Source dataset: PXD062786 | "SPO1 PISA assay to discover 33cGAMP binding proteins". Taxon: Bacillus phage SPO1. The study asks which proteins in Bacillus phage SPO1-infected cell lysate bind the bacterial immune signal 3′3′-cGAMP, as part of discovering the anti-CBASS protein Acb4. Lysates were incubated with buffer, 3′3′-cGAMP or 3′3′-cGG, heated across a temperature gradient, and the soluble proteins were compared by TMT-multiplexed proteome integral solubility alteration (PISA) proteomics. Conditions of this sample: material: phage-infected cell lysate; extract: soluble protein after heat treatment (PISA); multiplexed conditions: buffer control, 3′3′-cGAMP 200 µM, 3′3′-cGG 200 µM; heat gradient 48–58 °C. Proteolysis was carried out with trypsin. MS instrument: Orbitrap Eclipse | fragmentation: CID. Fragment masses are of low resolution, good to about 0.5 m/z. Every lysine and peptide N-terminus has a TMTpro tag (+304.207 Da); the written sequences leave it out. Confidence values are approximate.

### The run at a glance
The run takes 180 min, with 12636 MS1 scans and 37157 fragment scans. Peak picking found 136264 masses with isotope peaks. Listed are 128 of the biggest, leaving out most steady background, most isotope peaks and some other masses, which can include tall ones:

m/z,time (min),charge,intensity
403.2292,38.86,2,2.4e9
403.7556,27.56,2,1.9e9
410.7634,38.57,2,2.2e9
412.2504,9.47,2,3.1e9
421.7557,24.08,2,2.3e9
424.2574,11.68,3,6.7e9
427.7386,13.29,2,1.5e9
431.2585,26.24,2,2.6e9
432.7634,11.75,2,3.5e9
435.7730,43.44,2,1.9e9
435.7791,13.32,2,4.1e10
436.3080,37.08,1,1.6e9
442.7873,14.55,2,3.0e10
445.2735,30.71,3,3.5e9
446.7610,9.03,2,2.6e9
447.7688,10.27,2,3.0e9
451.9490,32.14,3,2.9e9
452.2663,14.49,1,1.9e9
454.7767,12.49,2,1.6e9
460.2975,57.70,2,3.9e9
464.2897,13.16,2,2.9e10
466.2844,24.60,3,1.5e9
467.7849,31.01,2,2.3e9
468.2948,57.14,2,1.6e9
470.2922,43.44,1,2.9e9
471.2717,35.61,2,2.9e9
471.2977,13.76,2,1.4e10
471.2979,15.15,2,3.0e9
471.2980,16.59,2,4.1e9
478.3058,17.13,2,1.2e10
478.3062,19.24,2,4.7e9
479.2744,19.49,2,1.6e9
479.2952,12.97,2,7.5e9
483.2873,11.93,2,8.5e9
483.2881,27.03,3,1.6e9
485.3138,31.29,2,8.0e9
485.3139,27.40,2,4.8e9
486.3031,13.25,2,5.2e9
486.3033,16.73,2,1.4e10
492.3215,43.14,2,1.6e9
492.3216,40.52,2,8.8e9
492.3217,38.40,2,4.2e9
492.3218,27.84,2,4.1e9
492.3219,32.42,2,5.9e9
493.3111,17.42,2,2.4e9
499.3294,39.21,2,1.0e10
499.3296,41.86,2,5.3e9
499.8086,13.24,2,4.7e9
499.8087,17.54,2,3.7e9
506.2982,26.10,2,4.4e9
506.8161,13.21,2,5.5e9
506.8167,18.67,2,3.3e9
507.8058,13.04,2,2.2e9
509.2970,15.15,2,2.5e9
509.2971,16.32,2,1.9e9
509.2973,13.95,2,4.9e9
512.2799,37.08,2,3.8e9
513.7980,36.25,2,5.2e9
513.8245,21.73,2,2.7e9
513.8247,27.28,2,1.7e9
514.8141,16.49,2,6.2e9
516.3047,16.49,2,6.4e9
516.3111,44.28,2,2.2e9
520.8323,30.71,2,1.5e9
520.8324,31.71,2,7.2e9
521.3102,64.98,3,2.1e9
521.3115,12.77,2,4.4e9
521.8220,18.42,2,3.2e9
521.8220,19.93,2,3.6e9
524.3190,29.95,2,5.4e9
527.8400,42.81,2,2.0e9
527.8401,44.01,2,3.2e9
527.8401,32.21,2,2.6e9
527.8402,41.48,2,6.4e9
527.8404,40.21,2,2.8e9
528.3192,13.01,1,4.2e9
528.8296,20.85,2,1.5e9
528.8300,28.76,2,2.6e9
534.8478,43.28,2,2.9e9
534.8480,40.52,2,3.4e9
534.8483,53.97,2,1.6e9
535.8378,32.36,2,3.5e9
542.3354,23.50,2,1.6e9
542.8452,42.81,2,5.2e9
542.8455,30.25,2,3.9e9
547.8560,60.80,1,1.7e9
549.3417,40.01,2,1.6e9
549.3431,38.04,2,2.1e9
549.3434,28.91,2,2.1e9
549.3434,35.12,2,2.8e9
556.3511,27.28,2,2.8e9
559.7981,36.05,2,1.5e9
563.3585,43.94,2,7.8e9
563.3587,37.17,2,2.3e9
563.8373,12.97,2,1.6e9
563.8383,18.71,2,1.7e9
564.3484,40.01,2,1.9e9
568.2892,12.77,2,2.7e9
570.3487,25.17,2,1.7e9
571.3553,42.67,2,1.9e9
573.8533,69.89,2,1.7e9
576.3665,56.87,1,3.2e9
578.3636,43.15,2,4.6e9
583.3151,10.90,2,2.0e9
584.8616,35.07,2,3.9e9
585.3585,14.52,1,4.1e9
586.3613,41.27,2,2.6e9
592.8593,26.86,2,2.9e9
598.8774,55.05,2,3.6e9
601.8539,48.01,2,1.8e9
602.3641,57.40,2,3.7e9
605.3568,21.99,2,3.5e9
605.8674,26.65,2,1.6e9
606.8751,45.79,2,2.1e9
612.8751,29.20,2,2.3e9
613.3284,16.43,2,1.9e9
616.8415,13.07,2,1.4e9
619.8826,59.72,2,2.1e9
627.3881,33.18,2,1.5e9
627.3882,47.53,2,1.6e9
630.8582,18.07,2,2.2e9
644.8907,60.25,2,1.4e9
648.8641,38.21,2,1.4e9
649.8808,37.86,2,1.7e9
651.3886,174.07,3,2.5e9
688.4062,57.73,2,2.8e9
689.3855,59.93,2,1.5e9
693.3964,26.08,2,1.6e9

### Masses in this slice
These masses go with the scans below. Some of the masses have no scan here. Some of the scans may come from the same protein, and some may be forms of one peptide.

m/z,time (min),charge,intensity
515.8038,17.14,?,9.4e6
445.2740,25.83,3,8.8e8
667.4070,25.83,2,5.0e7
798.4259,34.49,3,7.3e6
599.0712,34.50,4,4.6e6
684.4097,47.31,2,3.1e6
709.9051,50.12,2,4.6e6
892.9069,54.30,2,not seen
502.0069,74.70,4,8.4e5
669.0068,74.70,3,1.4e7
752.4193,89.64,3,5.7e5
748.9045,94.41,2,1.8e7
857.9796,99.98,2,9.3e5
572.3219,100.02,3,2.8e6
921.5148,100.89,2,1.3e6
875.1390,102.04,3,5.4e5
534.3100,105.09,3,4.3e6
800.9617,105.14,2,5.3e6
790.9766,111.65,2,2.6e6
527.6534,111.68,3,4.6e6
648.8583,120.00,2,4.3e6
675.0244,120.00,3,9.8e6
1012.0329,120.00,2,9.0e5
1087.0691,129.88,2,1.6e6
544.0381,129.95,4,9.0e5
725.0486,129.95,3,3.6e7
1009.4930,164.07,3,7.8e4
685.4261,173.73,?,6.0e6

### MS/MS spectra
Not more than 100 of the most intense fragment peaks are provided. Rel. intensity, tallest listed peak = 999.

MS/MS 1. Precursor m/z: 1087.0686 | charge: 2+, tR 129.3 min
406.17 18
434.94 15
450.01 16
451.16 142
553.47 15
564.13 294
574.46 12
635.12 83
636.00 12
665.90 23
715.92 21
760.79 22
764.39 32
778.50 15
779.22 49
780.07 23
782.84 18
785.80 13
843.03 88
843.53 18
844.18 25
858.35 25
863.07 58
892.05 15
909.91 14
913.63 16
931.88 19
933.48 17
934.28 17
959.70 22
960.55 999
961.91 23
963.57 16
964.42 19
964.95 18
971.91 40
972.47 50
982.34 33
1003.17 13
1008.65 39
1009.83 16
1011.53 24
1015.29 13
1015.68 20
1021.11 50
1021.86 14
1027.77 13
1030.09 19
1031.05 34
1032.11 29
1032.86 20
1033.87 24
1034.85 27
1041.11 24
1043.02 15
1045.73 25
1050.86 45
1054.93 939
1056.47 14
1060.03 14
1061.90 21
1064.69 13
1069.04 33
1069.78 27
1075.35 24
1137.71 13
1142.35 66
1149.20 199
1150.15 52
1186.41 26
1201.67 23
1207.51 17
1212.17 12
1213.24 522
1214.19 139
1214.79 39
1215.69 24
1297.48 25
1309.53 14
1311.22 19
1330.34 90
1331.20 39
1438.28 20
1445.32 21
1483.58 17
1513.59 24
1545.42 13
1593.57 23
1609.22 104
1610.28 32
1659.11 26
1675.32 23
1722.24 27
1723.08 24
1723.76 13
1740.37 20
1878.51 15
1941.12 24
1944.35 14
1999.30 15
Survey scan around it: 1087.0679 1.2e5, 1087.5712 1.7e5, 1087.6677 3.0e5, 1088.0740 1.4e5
Assignment: EM[+15.9949]FDELGAPPSDIK (prob. 99%)
Fragment matches: 451.16 y1; 564.13 y2; 960.55 y6; 1201.67 y9; 1330.34 y10; 665.90 y10 2+; 843.03 b4; 1142.35 b7; 1213.24 b8; 1214.19 b8 isotope; 1331.20 y10 isotope

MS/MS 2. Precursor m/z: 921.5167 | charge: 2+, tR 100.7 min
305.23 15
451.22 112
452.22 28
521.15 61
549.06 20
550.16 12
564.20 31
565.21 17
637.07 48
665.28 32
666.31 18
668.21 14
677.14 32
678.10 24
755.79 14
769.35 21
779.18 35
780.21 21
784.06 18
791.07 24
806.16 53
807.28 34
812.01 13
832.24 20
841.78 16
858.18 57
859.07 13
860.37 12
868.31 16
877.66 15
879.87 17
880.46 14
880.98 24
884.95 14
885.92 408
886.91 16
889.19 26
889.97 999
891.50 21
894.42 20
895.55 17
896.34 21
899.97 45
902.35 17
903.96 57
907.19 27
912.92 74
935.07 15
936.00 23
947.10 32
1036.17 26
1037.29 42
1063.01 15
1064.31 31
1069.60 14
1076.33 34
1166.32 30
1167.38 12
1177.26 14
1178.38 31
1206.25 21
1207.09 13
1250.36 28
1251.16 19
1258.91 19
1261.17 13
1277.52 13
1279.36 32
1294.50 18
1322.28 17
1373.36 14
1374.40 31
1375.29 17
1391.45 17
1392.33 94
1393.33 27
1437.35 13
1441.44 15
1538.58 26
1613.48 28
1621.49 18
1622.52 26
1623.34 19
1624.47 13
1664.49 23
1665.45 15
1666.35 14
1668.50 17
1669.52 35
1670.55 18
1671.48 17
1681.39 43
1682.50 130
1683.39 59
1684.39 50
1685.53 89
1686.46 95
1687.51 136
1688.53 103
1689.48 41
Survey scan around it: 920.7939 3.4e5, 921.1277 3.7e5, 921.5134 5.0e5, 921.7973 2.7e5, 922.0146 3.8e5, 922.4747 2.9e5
Assignment: PFQEEQNTLK (prob. 75%) or another sequence or form (prob. 25%)
Fragment matches: 451.22 y1; 564.20 y2; 665.28 y3; 779.18 y4; 549.06 b2; 677.14 b3; 806.16 b4; 889.19 y5-H2O; 1374.40 b9-NH3; 521.15 a2; 1250.36 a8; 452.22 y1 isotope; 666.31 y3 isotope; 780.21 y4 isotope; 807.28 b4 isotope; 1375.29 b9-NH3 isotope

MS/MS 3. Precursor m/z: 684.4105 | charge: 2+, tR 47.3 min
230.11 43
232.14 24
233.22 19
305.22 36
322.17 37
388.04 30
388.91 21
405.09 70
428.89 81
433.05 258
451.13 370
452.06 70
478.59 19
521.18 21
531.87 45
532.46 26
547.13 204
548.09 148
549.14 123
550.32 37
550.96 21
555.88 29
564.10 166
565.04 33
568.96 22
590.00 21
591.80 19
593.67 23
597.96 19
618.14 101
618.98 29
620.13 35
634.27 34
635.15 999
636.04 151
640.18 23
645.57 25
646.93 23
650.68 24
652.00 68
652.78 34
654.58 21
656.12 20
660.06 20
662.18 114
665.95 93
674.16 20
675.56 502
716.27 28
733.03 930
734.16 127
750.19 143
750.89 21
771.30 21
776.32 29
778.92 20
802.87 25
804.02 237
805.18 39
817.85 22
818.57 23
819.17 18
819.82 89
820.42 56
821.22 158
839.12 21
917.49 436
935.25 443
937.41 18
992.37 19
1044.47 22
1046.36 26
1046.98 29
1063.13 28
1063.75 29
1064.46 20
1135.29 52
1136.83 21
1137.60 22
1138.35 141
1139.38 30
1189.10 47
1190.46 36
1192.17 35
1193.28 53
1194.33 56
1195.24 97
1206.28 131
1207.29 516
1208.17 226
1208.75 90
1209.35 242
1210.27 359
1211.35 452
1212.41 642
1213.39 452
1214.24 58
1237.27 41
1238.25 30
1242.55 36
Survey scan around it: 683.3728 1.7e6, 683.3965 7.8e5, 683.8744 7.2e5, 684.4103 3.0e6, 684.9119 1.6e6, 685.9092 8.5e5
Assignment: QNADALK (prob. 98%)
Fragment matches: 451.13 y1; 564.10 y2; 635.15 y3; 750.19 y4; 821.22 y5; 935.25 y6; 433.05 b1; 618.14 b3; 733.03 b4; 804.02 b5; 405.09 a1; 590.00 a3; 547.13 b2 or y2-NH3; 675.56 prec-H2O 2+; 452.06 y1 isotope; 565.04 y2 isotope; 618.98 b3 isotope; 636.04 y3 isotope; 734.16 b4 isotope; 805.18 b5 isotope

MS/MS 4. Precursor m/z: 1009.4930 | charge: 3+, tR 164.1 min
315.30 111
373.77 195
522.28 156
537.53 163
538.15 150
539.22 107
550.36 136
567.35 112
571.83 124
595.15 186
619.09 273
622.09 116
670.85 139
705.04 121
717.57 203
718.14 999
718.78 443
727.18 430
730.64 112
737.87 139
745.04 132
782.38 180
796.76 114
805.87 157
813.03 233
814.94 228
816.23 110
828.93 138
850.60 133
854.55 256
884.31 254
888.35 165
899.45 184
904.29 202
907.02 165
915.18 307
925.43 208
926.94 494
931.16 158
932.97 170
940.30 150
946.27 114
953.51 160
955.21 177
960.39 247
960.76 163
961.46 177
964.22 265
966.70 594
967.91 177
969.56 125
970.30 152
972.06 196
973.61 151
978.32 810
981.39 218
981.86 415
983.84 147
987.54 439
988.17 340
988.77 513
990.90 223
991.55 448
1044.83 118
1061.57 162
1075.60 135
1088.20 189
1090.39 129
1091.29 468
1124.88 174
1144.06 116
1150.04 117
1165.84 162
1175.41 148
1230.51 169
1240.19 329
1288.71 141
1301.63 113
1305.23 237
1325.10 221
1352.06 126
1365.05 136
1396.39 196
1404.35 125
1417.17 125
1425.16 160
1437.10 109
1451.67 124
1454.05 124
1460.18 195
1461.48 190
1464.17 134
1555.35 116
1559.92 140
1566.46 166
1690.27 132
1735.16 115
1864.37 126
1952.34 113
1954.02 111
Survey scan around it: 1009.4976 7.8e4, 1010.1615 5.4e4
Assignment: EAGGVPFEFNTIGVDDGIAM[+15.9949]GHIGM[+15.9949]R (prob. 90%)
Fragment matches: 904.29 y8; 595.15 y11 2+; 730.64 y14 2+; 619.09 b4; 718.14 b5; 1091.29 b8; 727.18 b11 2+; 1566.46 b12

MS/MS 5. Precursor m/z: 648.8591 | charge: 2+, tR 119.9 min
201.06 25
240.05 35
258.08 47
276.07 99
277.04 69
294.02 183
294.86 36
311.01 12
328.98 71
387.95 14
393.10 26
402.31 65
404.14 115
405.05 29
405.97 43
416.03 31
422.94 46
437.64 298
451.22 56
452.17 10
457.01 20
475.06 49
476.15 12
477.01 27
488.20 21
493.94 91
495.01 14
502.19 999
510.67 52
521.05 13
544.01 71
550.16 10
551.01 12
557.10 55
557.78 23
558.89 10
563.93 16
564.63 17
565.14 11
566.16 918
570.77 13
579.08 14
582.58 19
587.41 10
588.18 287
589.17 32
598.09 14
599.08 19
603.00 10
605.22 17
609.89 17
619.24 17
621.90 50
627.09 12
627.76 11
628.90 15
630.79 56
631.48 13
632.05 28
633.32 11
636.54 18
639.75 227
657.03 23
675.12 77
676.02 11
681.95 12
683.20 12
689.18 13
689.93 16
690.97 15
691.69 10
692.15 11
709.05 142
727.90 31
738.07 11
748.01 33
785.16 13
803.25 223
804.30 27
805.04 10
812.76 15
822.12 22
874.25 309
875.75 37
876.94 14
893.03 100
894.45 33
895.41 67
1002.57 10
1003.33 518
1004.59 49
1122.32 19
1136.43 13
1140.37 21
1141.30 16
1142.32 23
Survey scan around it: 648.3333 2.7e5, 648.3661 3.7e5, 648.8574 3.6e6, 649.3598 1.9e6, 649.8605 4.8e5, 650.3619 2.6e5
Assignment: VALSQAEQF (prob. 99%)
Fragment matches: 294.02 y2; 422.94 y3; 493.94 y4; 709.05 y6; 822.12 y7; 893.03 y8; 404.14 b1; 475.06 b2; 588.18 b3; 675.12 b4; 803.25 b5; 874.25 b6; 1003.33 b7; 405.97 y3-NH3; 477.01 y4-NH3; 457.01 b2-H2O; 639.75 prec-H2O 2+; 405.05 b1 isotope; 476.15 b2 isotope; 495.01 y4 isotope; 589.17 b3 isotope; 676.02 b4 isotope; 804.30 b5 isotope

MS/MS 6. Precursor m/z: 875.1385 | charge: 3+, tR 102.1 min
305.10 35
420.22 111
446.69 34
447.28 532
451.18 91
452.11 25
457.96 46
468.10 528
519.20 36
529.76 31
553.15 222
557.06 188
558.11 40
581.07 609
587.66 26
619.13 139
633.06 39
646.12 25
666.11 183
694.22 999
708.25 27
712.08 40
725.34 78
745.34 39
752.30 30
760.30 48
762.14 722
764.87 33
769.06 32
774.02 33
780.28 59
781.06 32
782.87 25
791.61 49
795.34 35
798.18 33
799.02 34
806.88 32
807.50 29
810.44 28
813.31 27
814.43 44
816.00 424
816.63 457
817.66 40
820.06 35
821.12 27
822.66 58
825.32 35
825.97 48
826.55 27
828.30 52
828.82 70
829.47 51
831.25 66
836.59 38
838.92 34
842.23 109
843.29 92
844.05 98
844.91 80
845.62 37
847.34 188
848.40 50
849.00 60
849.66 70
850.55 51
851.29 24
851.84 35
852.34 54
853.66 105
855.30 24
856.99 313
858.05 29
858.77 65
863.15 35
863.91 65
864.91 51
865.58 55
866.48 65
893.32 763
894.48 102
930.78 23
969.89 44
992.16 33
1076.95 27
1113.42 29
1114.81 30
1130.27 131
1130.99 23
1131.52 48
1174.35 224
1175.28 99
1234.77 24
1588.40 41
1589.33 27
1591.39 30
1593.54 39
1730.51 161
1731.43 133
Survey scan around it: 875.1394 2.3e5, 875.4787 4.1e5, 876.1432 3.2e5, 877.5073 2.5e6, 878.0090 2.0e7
Assignment: NVTQGEQIPAM[+15.9949]AAVPPTM[+15.9949]K (prob. 85%) or another sequence or form (prob. 15%)
Fragment matches: 451.18 y1; 893.32 y5; 447.28 y5 2+; 725.34 y11 2+; 619.13 b3; 1174.35 b8; 745.34 b11 2+; 816.63 b13 2+; 1730.51 b14; 581.07 y2-NH3; 856.99 b14-H2O 2+; 452.11 y1 isotope; 894.48 y5 isotope; 1175.28 b8 isotope; 1731.43 b14 isotope

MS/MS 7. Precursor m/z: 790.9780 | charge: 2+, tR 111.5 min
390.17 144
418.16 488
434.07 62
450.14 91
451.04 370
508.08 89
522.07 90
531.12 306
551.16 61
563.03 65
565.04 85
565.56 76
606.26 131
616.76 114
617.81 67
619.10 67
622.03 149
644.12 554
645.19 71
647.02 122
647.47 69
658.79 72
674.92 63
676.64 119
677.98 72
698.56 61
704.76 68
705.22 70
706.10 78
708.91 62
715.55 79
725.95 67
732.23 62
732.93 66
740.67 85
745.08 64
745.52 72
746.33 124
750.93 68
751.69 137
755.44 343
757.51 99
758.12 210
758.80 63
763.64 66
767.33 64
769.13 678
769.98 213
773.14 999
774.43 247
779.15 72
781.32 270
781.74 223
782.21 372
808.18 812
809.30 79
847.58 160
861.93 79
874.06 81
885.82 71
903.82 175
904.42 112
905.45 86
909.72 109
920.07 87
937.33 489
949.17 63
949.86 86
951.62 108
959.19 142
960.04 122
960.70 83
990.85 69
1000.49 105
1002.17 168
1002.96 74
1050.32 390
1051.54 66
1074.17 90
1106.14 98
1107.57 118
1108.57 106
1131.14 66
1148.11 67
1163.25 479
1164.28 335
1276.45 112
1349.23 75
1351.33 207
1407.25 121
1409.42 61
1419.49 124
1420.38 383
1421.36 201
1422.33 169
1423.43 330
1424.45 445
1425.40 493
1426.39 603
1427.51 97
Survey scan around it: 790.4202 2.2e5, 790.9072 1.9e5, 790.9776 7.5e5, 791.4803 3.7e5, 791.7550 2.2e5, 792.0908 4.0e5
Assignment: LLIEGENGK (prob. 99%)
Fragment matches: 451.04 y1; 508.08 y2; 622.03 y3; 808.18 y5; 937.33 y6; 1050.32 y7; 1163.25 y8; 418.16 b1; 531.12 b2; 644.12 b3; 773.14 b4; 959.19 b6; 434.07 y1-NH3; 390.17 a1; 781.74 prec-H2O 2+; 645.19 b3 isotope; 809.30 y5 isotope; 1164.28 y8 isotope

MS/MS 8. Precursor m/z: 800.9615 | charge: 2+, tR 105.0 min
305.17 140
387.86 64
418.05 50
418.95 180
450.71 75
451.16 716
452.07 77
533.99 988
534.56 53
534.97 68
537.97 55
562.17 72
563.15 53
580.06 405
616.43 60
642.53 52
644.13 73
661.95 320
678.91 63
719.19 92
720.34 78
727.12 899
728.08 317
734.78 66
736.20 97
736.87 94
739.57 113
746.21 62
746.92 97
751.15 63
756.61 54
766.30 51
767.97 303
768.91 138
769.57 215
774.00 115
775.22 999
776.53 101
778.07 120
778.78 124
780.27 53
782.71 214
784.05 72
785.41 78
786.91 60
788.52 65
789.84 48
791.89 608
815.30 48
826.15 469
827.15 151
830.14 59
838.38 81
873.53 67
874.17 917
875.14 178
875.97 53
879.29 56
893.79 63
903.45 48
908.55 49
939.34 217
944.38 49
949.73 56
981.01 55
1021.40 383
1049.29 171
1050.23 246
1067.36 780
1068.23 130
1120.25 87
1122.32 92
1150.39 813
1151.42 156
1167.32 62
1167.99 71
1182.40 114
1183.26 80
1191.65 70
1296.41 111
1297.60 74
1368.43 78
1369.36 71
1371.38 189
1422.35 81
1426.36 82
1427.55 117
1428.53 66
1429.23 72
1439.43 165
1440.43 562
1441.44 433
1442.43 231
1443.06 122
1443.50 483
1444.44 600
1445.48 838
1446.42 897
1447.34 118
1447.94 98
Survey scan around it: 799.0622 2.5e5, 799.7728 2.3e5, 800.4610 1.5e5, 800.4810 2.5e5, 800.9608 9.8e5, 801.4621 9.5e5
Assignment: NDQIVFEK (prob. 99%)
Fragment matches: 451.16 y1; 580.06 y2; 727.12 y3; 826.15 y4; 939.34 y5; 1067.36 y6; 1182.40 y7; 418.95 b1; 533.99 b2; 661.95 b3; 775.22 b4; 874.17 b5; 1021.40 b6; 1150.39 b7; 562.17 y2-H2O; 1049.29 y6-H2O; 644.13 b3-H2O; 1122.32 a7; 791.89 prec-H2O 2+; 452.07 y1 isotope; 728.08 y3 isotope; 827.15 y4 isotope; 875.14 b5 isotope; 1068.23 y6 isotope; 1151.42 b7 isotope; 1183.26 y7 isotope

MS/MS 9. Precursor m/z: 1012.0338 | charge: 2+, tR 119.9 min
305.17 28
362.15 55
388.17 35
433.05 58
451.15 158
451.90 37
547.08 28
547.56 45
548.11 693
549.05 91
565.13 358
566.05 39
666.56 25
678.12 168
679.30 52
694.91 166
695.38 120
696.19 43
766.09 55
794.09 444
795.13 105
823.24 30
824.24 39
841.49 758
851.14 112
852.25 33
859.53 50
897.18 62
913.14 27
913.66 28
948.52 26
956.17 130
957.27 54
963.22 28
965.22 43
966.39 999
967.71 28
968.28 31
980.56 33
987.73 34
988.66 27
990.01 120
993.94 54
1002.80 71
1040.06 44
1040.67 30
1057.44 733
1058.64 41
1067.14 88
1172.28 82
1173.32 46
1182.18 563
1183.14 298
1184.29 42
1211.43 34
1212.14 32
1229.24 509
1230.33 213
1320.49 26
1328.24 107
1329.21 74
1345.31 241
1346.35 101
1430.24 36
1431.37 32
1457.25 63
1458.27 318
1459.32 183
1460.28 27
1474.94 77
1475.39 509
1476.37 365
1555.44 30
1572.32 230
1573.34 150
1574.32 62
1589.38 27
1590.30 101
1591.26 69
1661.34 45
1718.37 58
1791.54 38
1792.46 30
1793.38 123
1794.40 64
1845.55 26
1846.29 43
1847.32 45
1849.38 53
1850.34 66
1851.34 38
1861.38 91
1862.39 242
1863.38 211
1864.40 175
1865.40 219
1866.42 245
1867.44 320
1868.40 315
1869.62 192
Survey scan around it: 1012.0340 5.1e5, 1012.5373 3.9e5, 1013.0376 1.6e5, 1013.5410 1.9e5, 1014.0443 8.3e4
Assignment: GADFVGDTDYINK (prob. 99%)
Fragment matches: 451.15 y1; 565.13 y2; 678.12 y3; 841.49 y4; 956.17 y5; 1057.44 y6; 1172.28 y7; 1229.24 y8; 1328.24 y9; 1475.39 y10; 1590.30 y11; 548.11 b3; 694.91 b4; 794.09 b5; 851.14 b6; 966.39 b7; 1067.14 b8; 1182.18 b9; 1345.31 b10; 1458.27 b11; 1572.32 b12; 547.08 y2-H2O; 824.24 y4-NH3; 1211.43 y8-H2O; 1555.44 b12-NH3; 766.09 a5; 1002.80 prec-H2O 2+; 549.05 b3 isotope; 566.05 y2 isotope; 679.30 y3 isotope; 795.13 b5 isotope; 852.25 b6 isotope; 957.27 y5 isotope; 1173.32 y7 isotope; 1183.14 b9 isotope; 1230.33 y8 isotope; 1329.21 y9 isotope; 1346.35 b10 isotope; 1459.32 b11 isotope; 1476.37 y10 isotope; 1573.34 b12 isotope; 1591.26 y11 isotope

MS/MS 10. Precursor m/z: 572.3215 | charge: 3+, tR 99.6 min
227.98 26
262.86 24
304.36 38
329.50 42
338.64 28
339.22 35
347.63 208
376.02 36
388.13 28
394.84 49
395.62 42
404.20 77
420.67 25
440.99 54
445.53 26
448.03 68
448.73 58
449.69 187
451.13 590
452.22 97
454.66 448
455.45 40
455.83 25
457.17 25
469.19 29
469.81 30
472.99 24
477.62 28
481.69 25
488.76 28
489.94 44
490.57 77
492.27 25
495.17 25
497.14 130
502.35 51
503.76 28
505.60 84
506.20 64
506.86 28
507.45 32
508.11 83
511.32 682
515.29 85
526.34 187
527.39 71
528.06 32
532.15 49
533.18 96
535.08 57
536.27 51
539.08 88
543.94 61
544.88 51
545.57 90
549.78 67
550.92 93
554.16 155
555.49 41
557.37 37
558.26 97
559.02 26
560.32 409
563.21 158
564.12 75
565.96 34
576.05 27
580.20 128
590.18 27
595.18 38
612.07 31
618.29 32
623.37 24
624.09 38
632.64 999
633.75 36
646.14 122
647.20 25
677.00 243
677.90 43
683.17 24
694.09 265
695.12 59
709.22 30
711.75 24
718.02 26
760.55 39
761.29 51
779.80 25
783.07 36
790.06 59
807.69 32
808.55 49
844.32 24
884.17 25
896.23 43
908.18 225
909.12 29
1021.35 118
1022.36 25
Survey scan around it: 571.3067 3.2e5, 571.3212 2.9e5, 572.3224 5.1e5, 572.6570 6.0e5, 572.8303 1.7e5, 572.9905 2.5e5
Assignment: EVIDM[+15.9949]INEK (prob. 99%)
Fragment matches: 451.13 y1; 580.20 y2; 694.09 y3; 347.63 y3 2+; 477.62 y5 2+; 533.18 b2; 646.14 b3; 761.29 b4; 908.18 b5; 454.66 b5 2+; 1021.35 b6; 511.32 b6 2+; 632.64 b8 2+; 563.21 y2-NH3; 526.34 y6-H2O 2+; 452.22 y1 isotope; 564.12 y2-NH3 isotope; 647.20 b3 isotope; 695.12 y3 isotope; 909.12 b5 isotope; 1022.36 b6 isotope

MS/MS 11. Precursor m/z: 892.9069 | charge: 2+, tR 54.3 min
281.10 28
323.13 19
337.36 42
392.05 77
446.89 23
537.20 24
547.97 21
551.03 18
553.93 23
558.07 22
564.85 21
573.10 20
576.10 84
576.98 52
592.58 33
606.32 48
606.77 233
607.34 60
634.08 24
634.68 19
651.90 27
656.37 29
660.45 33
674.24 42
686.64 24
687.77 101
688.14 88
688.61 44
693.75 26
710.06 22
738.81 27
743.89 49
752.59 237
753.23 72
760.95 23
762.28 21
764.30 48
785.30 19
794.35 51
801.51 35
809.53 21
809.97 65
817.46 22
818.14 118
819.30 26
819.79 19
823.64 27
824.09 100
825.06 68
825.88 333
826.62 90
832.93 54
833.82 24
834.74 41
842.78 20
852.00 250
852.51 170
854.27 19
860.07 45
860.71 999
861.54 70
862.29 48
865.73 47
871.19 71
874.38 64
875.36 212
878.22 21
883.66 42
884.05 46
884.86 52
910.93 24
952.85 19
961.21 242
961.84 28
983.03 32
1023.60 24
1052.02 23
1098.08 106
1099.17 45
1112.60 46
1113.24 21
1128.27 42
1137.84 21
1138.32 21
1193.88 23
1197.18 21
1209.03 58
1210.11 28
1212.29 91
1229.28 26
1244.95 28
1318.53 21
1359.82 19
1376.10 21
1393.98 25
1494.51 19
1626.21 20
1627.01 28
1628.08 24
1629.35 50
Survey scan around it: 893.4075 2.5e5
Assignment: SAIANAEHNYEM[+15.9949]D (prob. 99%)
Fragment matches: 573.10 y4; 824.09 y6; 392.05 b1; 576.10 b3; 961.21 b7; 1212.29 b9; 606.77 b9 2+; 752.59 b11 2+; 826.62 b12 2+; 558.07 b3-H2O; 688.14 b10 2+ or y12-H2O 2+; 825.06 y6 isotope

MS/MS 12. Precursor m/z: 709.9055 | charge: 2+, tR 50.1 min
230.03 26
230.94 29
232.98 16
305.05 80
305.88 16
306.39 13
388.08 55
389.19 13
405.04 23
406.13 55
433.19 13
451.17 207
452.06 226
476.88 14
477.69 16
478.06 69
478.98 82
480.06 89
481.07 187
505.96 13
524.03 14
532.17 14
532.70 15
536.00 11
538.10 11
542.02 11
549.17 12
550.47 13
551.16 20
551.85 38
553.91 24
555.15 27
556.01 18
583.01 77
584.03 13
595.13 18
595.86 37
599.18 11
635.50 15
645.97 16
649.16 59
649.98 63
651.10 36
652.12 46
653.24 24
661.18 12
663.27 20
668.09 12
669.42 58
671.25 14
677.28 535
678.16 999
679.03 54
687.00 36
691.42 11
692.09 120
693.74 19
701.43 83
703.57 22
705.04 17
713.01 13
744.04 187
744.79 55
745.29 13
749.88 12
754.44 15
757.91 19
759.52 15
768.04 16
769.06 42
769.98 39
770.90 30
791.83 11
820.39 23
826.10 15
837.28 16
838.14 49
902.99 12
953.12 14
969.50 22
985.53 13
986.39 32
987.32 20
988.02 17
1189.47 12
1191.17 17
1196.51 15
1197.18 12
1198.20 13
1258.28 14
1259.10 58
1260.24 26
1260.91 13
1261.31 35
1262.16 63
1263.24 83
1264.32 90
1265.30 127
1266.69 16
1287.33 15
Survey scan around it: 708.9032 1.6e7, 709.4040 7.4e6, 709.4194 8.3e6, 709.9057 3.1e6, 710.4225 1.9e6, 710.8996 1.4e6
Assignment: no reliable match

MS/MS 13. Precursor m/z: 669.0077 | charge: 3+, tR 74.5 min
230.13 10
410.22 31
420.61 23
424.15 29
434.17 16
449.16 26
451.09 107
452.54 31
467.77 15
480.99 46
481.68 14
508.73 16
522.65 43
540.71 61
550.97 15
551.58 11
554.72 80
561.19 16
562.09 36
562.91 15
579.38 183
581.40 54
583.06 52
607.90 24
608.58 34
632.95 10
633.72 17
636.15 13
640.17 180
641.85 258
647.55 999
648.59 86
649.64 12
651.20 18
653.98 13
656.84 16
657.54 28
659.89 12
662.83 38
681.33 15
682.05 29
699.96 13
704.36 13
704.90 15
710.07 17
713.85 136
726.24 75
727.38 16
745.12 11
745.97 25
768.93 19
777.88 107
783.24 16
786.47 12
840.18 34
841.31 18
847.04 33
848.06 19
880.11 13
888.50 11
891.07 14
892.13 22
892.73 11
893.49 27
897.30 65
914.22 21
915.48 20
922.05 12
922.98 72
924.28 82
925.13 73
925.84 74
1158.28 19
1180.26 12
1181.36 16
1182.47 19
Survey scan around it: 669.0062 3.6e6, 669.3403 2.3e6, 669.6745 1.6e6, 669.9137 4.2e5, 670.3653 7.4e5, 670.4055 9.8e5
Assignment: EM[+15.9949]EHGGFGNFQK (prob. 99%)
Fragment matches: 451.09 y1; 579.38 y2; 726.24 y3; 840.18 y4; 420.61 y4 2+; 897.30 y5; 449.16 y5 2+; 522.65 y6 2+; 847.04 b4; 424.15 b4 2+; 452.54 b5 2+; 480.99 b6 2+; 554.72 b7 2+; 583.06 b8 2+; 640.17 b9 2+; 713.85 b10 2+; 777.88 b11 2+; 562.09 y2-NH3; 682.05 a3; 562.91 y2-NH3 isotope; 727.38 y3 isotope; 841.31 y4 isotope; 848.06 b4 isotope

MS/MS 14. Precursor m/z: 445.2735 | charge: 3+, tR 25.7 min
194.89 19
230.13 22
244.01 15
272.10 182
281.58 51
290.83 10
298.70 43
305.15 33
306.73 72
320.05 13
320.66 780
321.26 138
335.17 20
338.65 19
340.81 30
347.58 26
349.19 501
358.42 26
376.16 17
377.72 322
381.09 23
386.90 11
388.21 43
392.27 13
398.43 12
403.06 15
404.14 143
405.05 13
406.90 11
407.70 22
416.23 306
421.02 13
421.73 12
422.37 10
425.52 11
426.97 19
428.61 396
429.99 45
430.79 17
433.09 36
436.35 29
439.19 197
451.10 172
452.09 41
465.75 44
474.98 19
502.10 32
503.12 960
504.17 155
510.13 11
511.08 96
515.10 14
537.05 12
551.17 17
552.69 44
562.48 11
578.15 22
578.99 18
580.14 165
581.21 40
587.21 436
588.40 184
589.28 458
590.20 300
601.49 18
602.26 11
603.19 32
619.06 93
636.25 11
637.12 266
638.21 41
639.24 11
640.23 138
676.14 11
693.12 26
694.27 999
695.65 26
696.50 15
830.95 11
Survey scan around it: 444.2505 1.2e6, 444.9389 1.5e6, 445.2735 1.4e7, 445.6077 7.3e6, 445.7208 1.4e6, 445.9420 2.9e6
Assignment: VVHGGEK (prob. 99%)
Fragment matches: 451.10 y1; 580.14 y2; 637.12 y3; 694.27 y4; 347.58 y4 2+; 416.23 y5 2+; 465.75 y6 2+; 404.14 b1; 503.12 b2; 640.23 b3; 320.66 b3 2+; 349.19 b4 2+; 377.72 b5 2+; 439.19 prec-H2O 3+; 405.05 b1 isotope; 452.09 y1 isotope; 504.17 b2 isotope; 581.21 y2 isotope; 638.21 y3 isotope

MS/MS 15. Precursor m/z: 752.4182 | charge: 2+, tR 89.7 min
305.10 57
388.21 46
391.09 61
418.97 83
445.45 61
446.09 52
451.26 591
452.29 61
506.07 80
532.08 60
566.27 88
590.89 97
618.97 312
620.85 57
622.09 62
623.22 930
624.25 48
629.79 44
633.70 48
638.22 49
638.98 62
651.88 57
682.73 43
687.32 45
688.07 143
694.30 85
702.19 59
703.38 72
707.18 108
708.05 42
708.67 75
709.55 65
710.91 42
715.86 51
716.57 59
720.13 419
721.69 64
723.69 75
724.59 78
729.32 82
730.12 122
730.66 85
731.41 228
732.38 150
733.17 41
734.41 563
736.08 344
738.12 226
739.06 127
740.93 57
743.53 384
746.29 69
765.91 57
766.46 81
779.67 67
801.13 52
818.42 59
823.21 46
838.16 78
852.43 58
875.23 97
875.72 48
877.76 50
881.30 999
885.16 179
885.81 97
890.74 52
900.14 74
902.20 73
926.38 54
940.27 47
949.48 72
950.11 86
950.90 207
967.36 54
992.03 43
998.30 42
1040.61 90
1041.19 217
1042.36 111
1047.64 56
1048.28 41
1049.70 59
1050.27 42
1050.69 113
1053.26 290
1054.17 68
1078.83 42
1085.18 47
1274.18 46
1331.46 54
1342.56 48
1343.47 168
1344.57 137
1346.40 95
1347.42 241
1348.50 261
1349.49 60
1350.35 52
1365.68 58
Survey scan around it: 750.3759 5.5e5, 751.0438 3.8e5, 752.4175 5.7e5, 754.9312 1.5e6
Assignment: NSIFN[+0.9840]GDK (prob. 99%)
Fragment matches: 451.26 y1; 566.27 y2; 623.22 y3; 738.12 y4; 885.16 y5; 998.30 y6; 418.97 b1; 506.07 b2; 618.97 b3; 881.30 b5; 1053.26 b7; 391.09 a1; 743.53 prec-H2O 2+; 452.29 y1 isotope; 624.25 y3 isotope; 739.06 y4 isotope; 1054.17 b7 isotope

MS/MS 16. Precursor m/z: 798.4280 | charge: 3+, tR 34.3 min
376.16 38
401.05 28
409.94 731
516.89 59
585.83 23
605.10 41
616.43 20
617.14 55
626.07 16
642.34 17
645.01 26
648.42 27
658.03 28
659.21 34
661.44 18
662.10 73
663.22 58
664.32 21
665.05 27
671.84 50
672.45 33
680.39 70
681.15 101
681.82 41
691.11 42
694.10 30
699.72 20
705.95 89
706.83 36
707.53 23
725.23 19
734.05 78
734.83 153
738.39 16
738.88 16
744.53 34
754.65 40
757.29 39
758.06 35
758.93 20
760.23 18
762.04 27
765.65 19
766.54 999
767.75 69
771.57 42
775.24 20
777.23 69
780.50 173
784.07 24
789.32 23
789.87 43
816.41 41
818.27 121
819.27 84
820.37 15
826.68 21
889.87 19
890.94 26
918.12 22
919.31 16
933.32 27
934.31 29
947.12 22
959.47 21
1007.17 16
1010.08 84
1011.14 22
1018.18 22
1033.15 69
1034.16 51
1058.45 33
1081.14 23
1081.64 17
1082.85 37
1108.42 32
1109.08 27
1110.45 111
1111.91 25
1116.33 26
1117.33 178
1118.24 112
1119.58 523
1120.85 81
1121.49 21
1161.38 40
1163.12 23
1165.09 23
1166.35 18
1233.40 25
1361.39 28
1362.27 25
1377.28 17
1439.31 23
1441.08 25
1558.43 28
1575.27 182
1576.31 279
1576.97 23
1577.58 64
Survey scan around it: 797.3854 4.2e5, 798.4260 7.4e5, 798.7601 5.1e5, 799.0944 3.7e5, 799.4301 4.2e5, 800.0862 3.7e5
Assignment: ATGAGQQDQAEVDPNKR (prob. 99%)
Fragment matches: 818.27 y4; 409.94 y4 2+; 933.32 y5; 376.16 b1; 605.10 b4; 662.10 b5; 918.12 b7; 1033.15 b8; 1361.39 b11; 1575.27 b13; 1110.45 b16 2+; 681.15 b11 2+ or y9 2+; 919.31 b7 isotope; 1034.16 b8 isotope; 1362.27 b11 isotope

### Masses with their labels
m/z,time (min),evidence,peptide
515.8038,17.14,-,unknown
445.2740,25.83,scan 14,VVHGGEK
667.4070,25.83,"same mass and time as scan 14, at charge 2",VVHGGEK
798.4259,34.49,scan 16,ATGAGQQDQAEVDPNKR
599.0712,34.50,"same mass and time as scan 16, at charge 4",ATGAGQQDQAEVDPNKR
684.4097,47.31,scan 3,QNADALK
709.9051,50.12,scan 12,unknown
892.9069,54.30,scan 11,SAIANAEHNYEM[+15.9949]D
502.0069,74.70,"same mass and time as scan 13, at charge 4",EM[+15.9949]EHGGFGNFQK
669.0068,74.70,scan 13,EM[+15.9949]EHGGFGNFQK
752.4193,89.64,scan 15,NSIFN[+0.9840]GDK
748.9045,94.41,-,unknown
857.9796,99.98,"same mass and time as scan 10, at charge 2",EVIDM[+15.9949]INEK
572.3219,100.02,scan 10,EVIDM[+15.9949]INEK
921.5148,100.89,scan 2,PFQEEQNTLK (uncertain)
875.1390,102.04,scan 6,NVTQGEQIPAM[+15.9949]AAVPPTM[+15.9949]K
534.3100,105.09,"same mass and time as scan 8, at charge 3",NDQIVFEK
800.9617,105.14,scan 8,NDQIVFEK
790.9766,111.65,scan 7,LLIEGENGK
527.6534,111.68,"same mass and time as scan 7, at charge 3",LLIEGENGK
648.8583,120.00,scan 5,VALSQAEQF
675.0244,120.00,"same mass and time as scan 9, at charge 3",GADFVGDTDYINK
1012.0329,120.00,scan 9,GADFVGDTDYINK
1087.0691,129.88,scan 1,EM[+15.9949]FDELGAPPSDIK
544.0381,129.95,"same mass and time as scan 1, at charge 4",EM[+15.9949]FDELGAPPSDIK
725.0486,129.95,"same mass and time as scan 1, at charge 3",EM[+15.9949]FDELGAPPSDIK
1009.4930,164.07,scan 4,EAGGVPFEFNTIGVDDGIAM[+15.9949]GHIGM[+15.9949]R
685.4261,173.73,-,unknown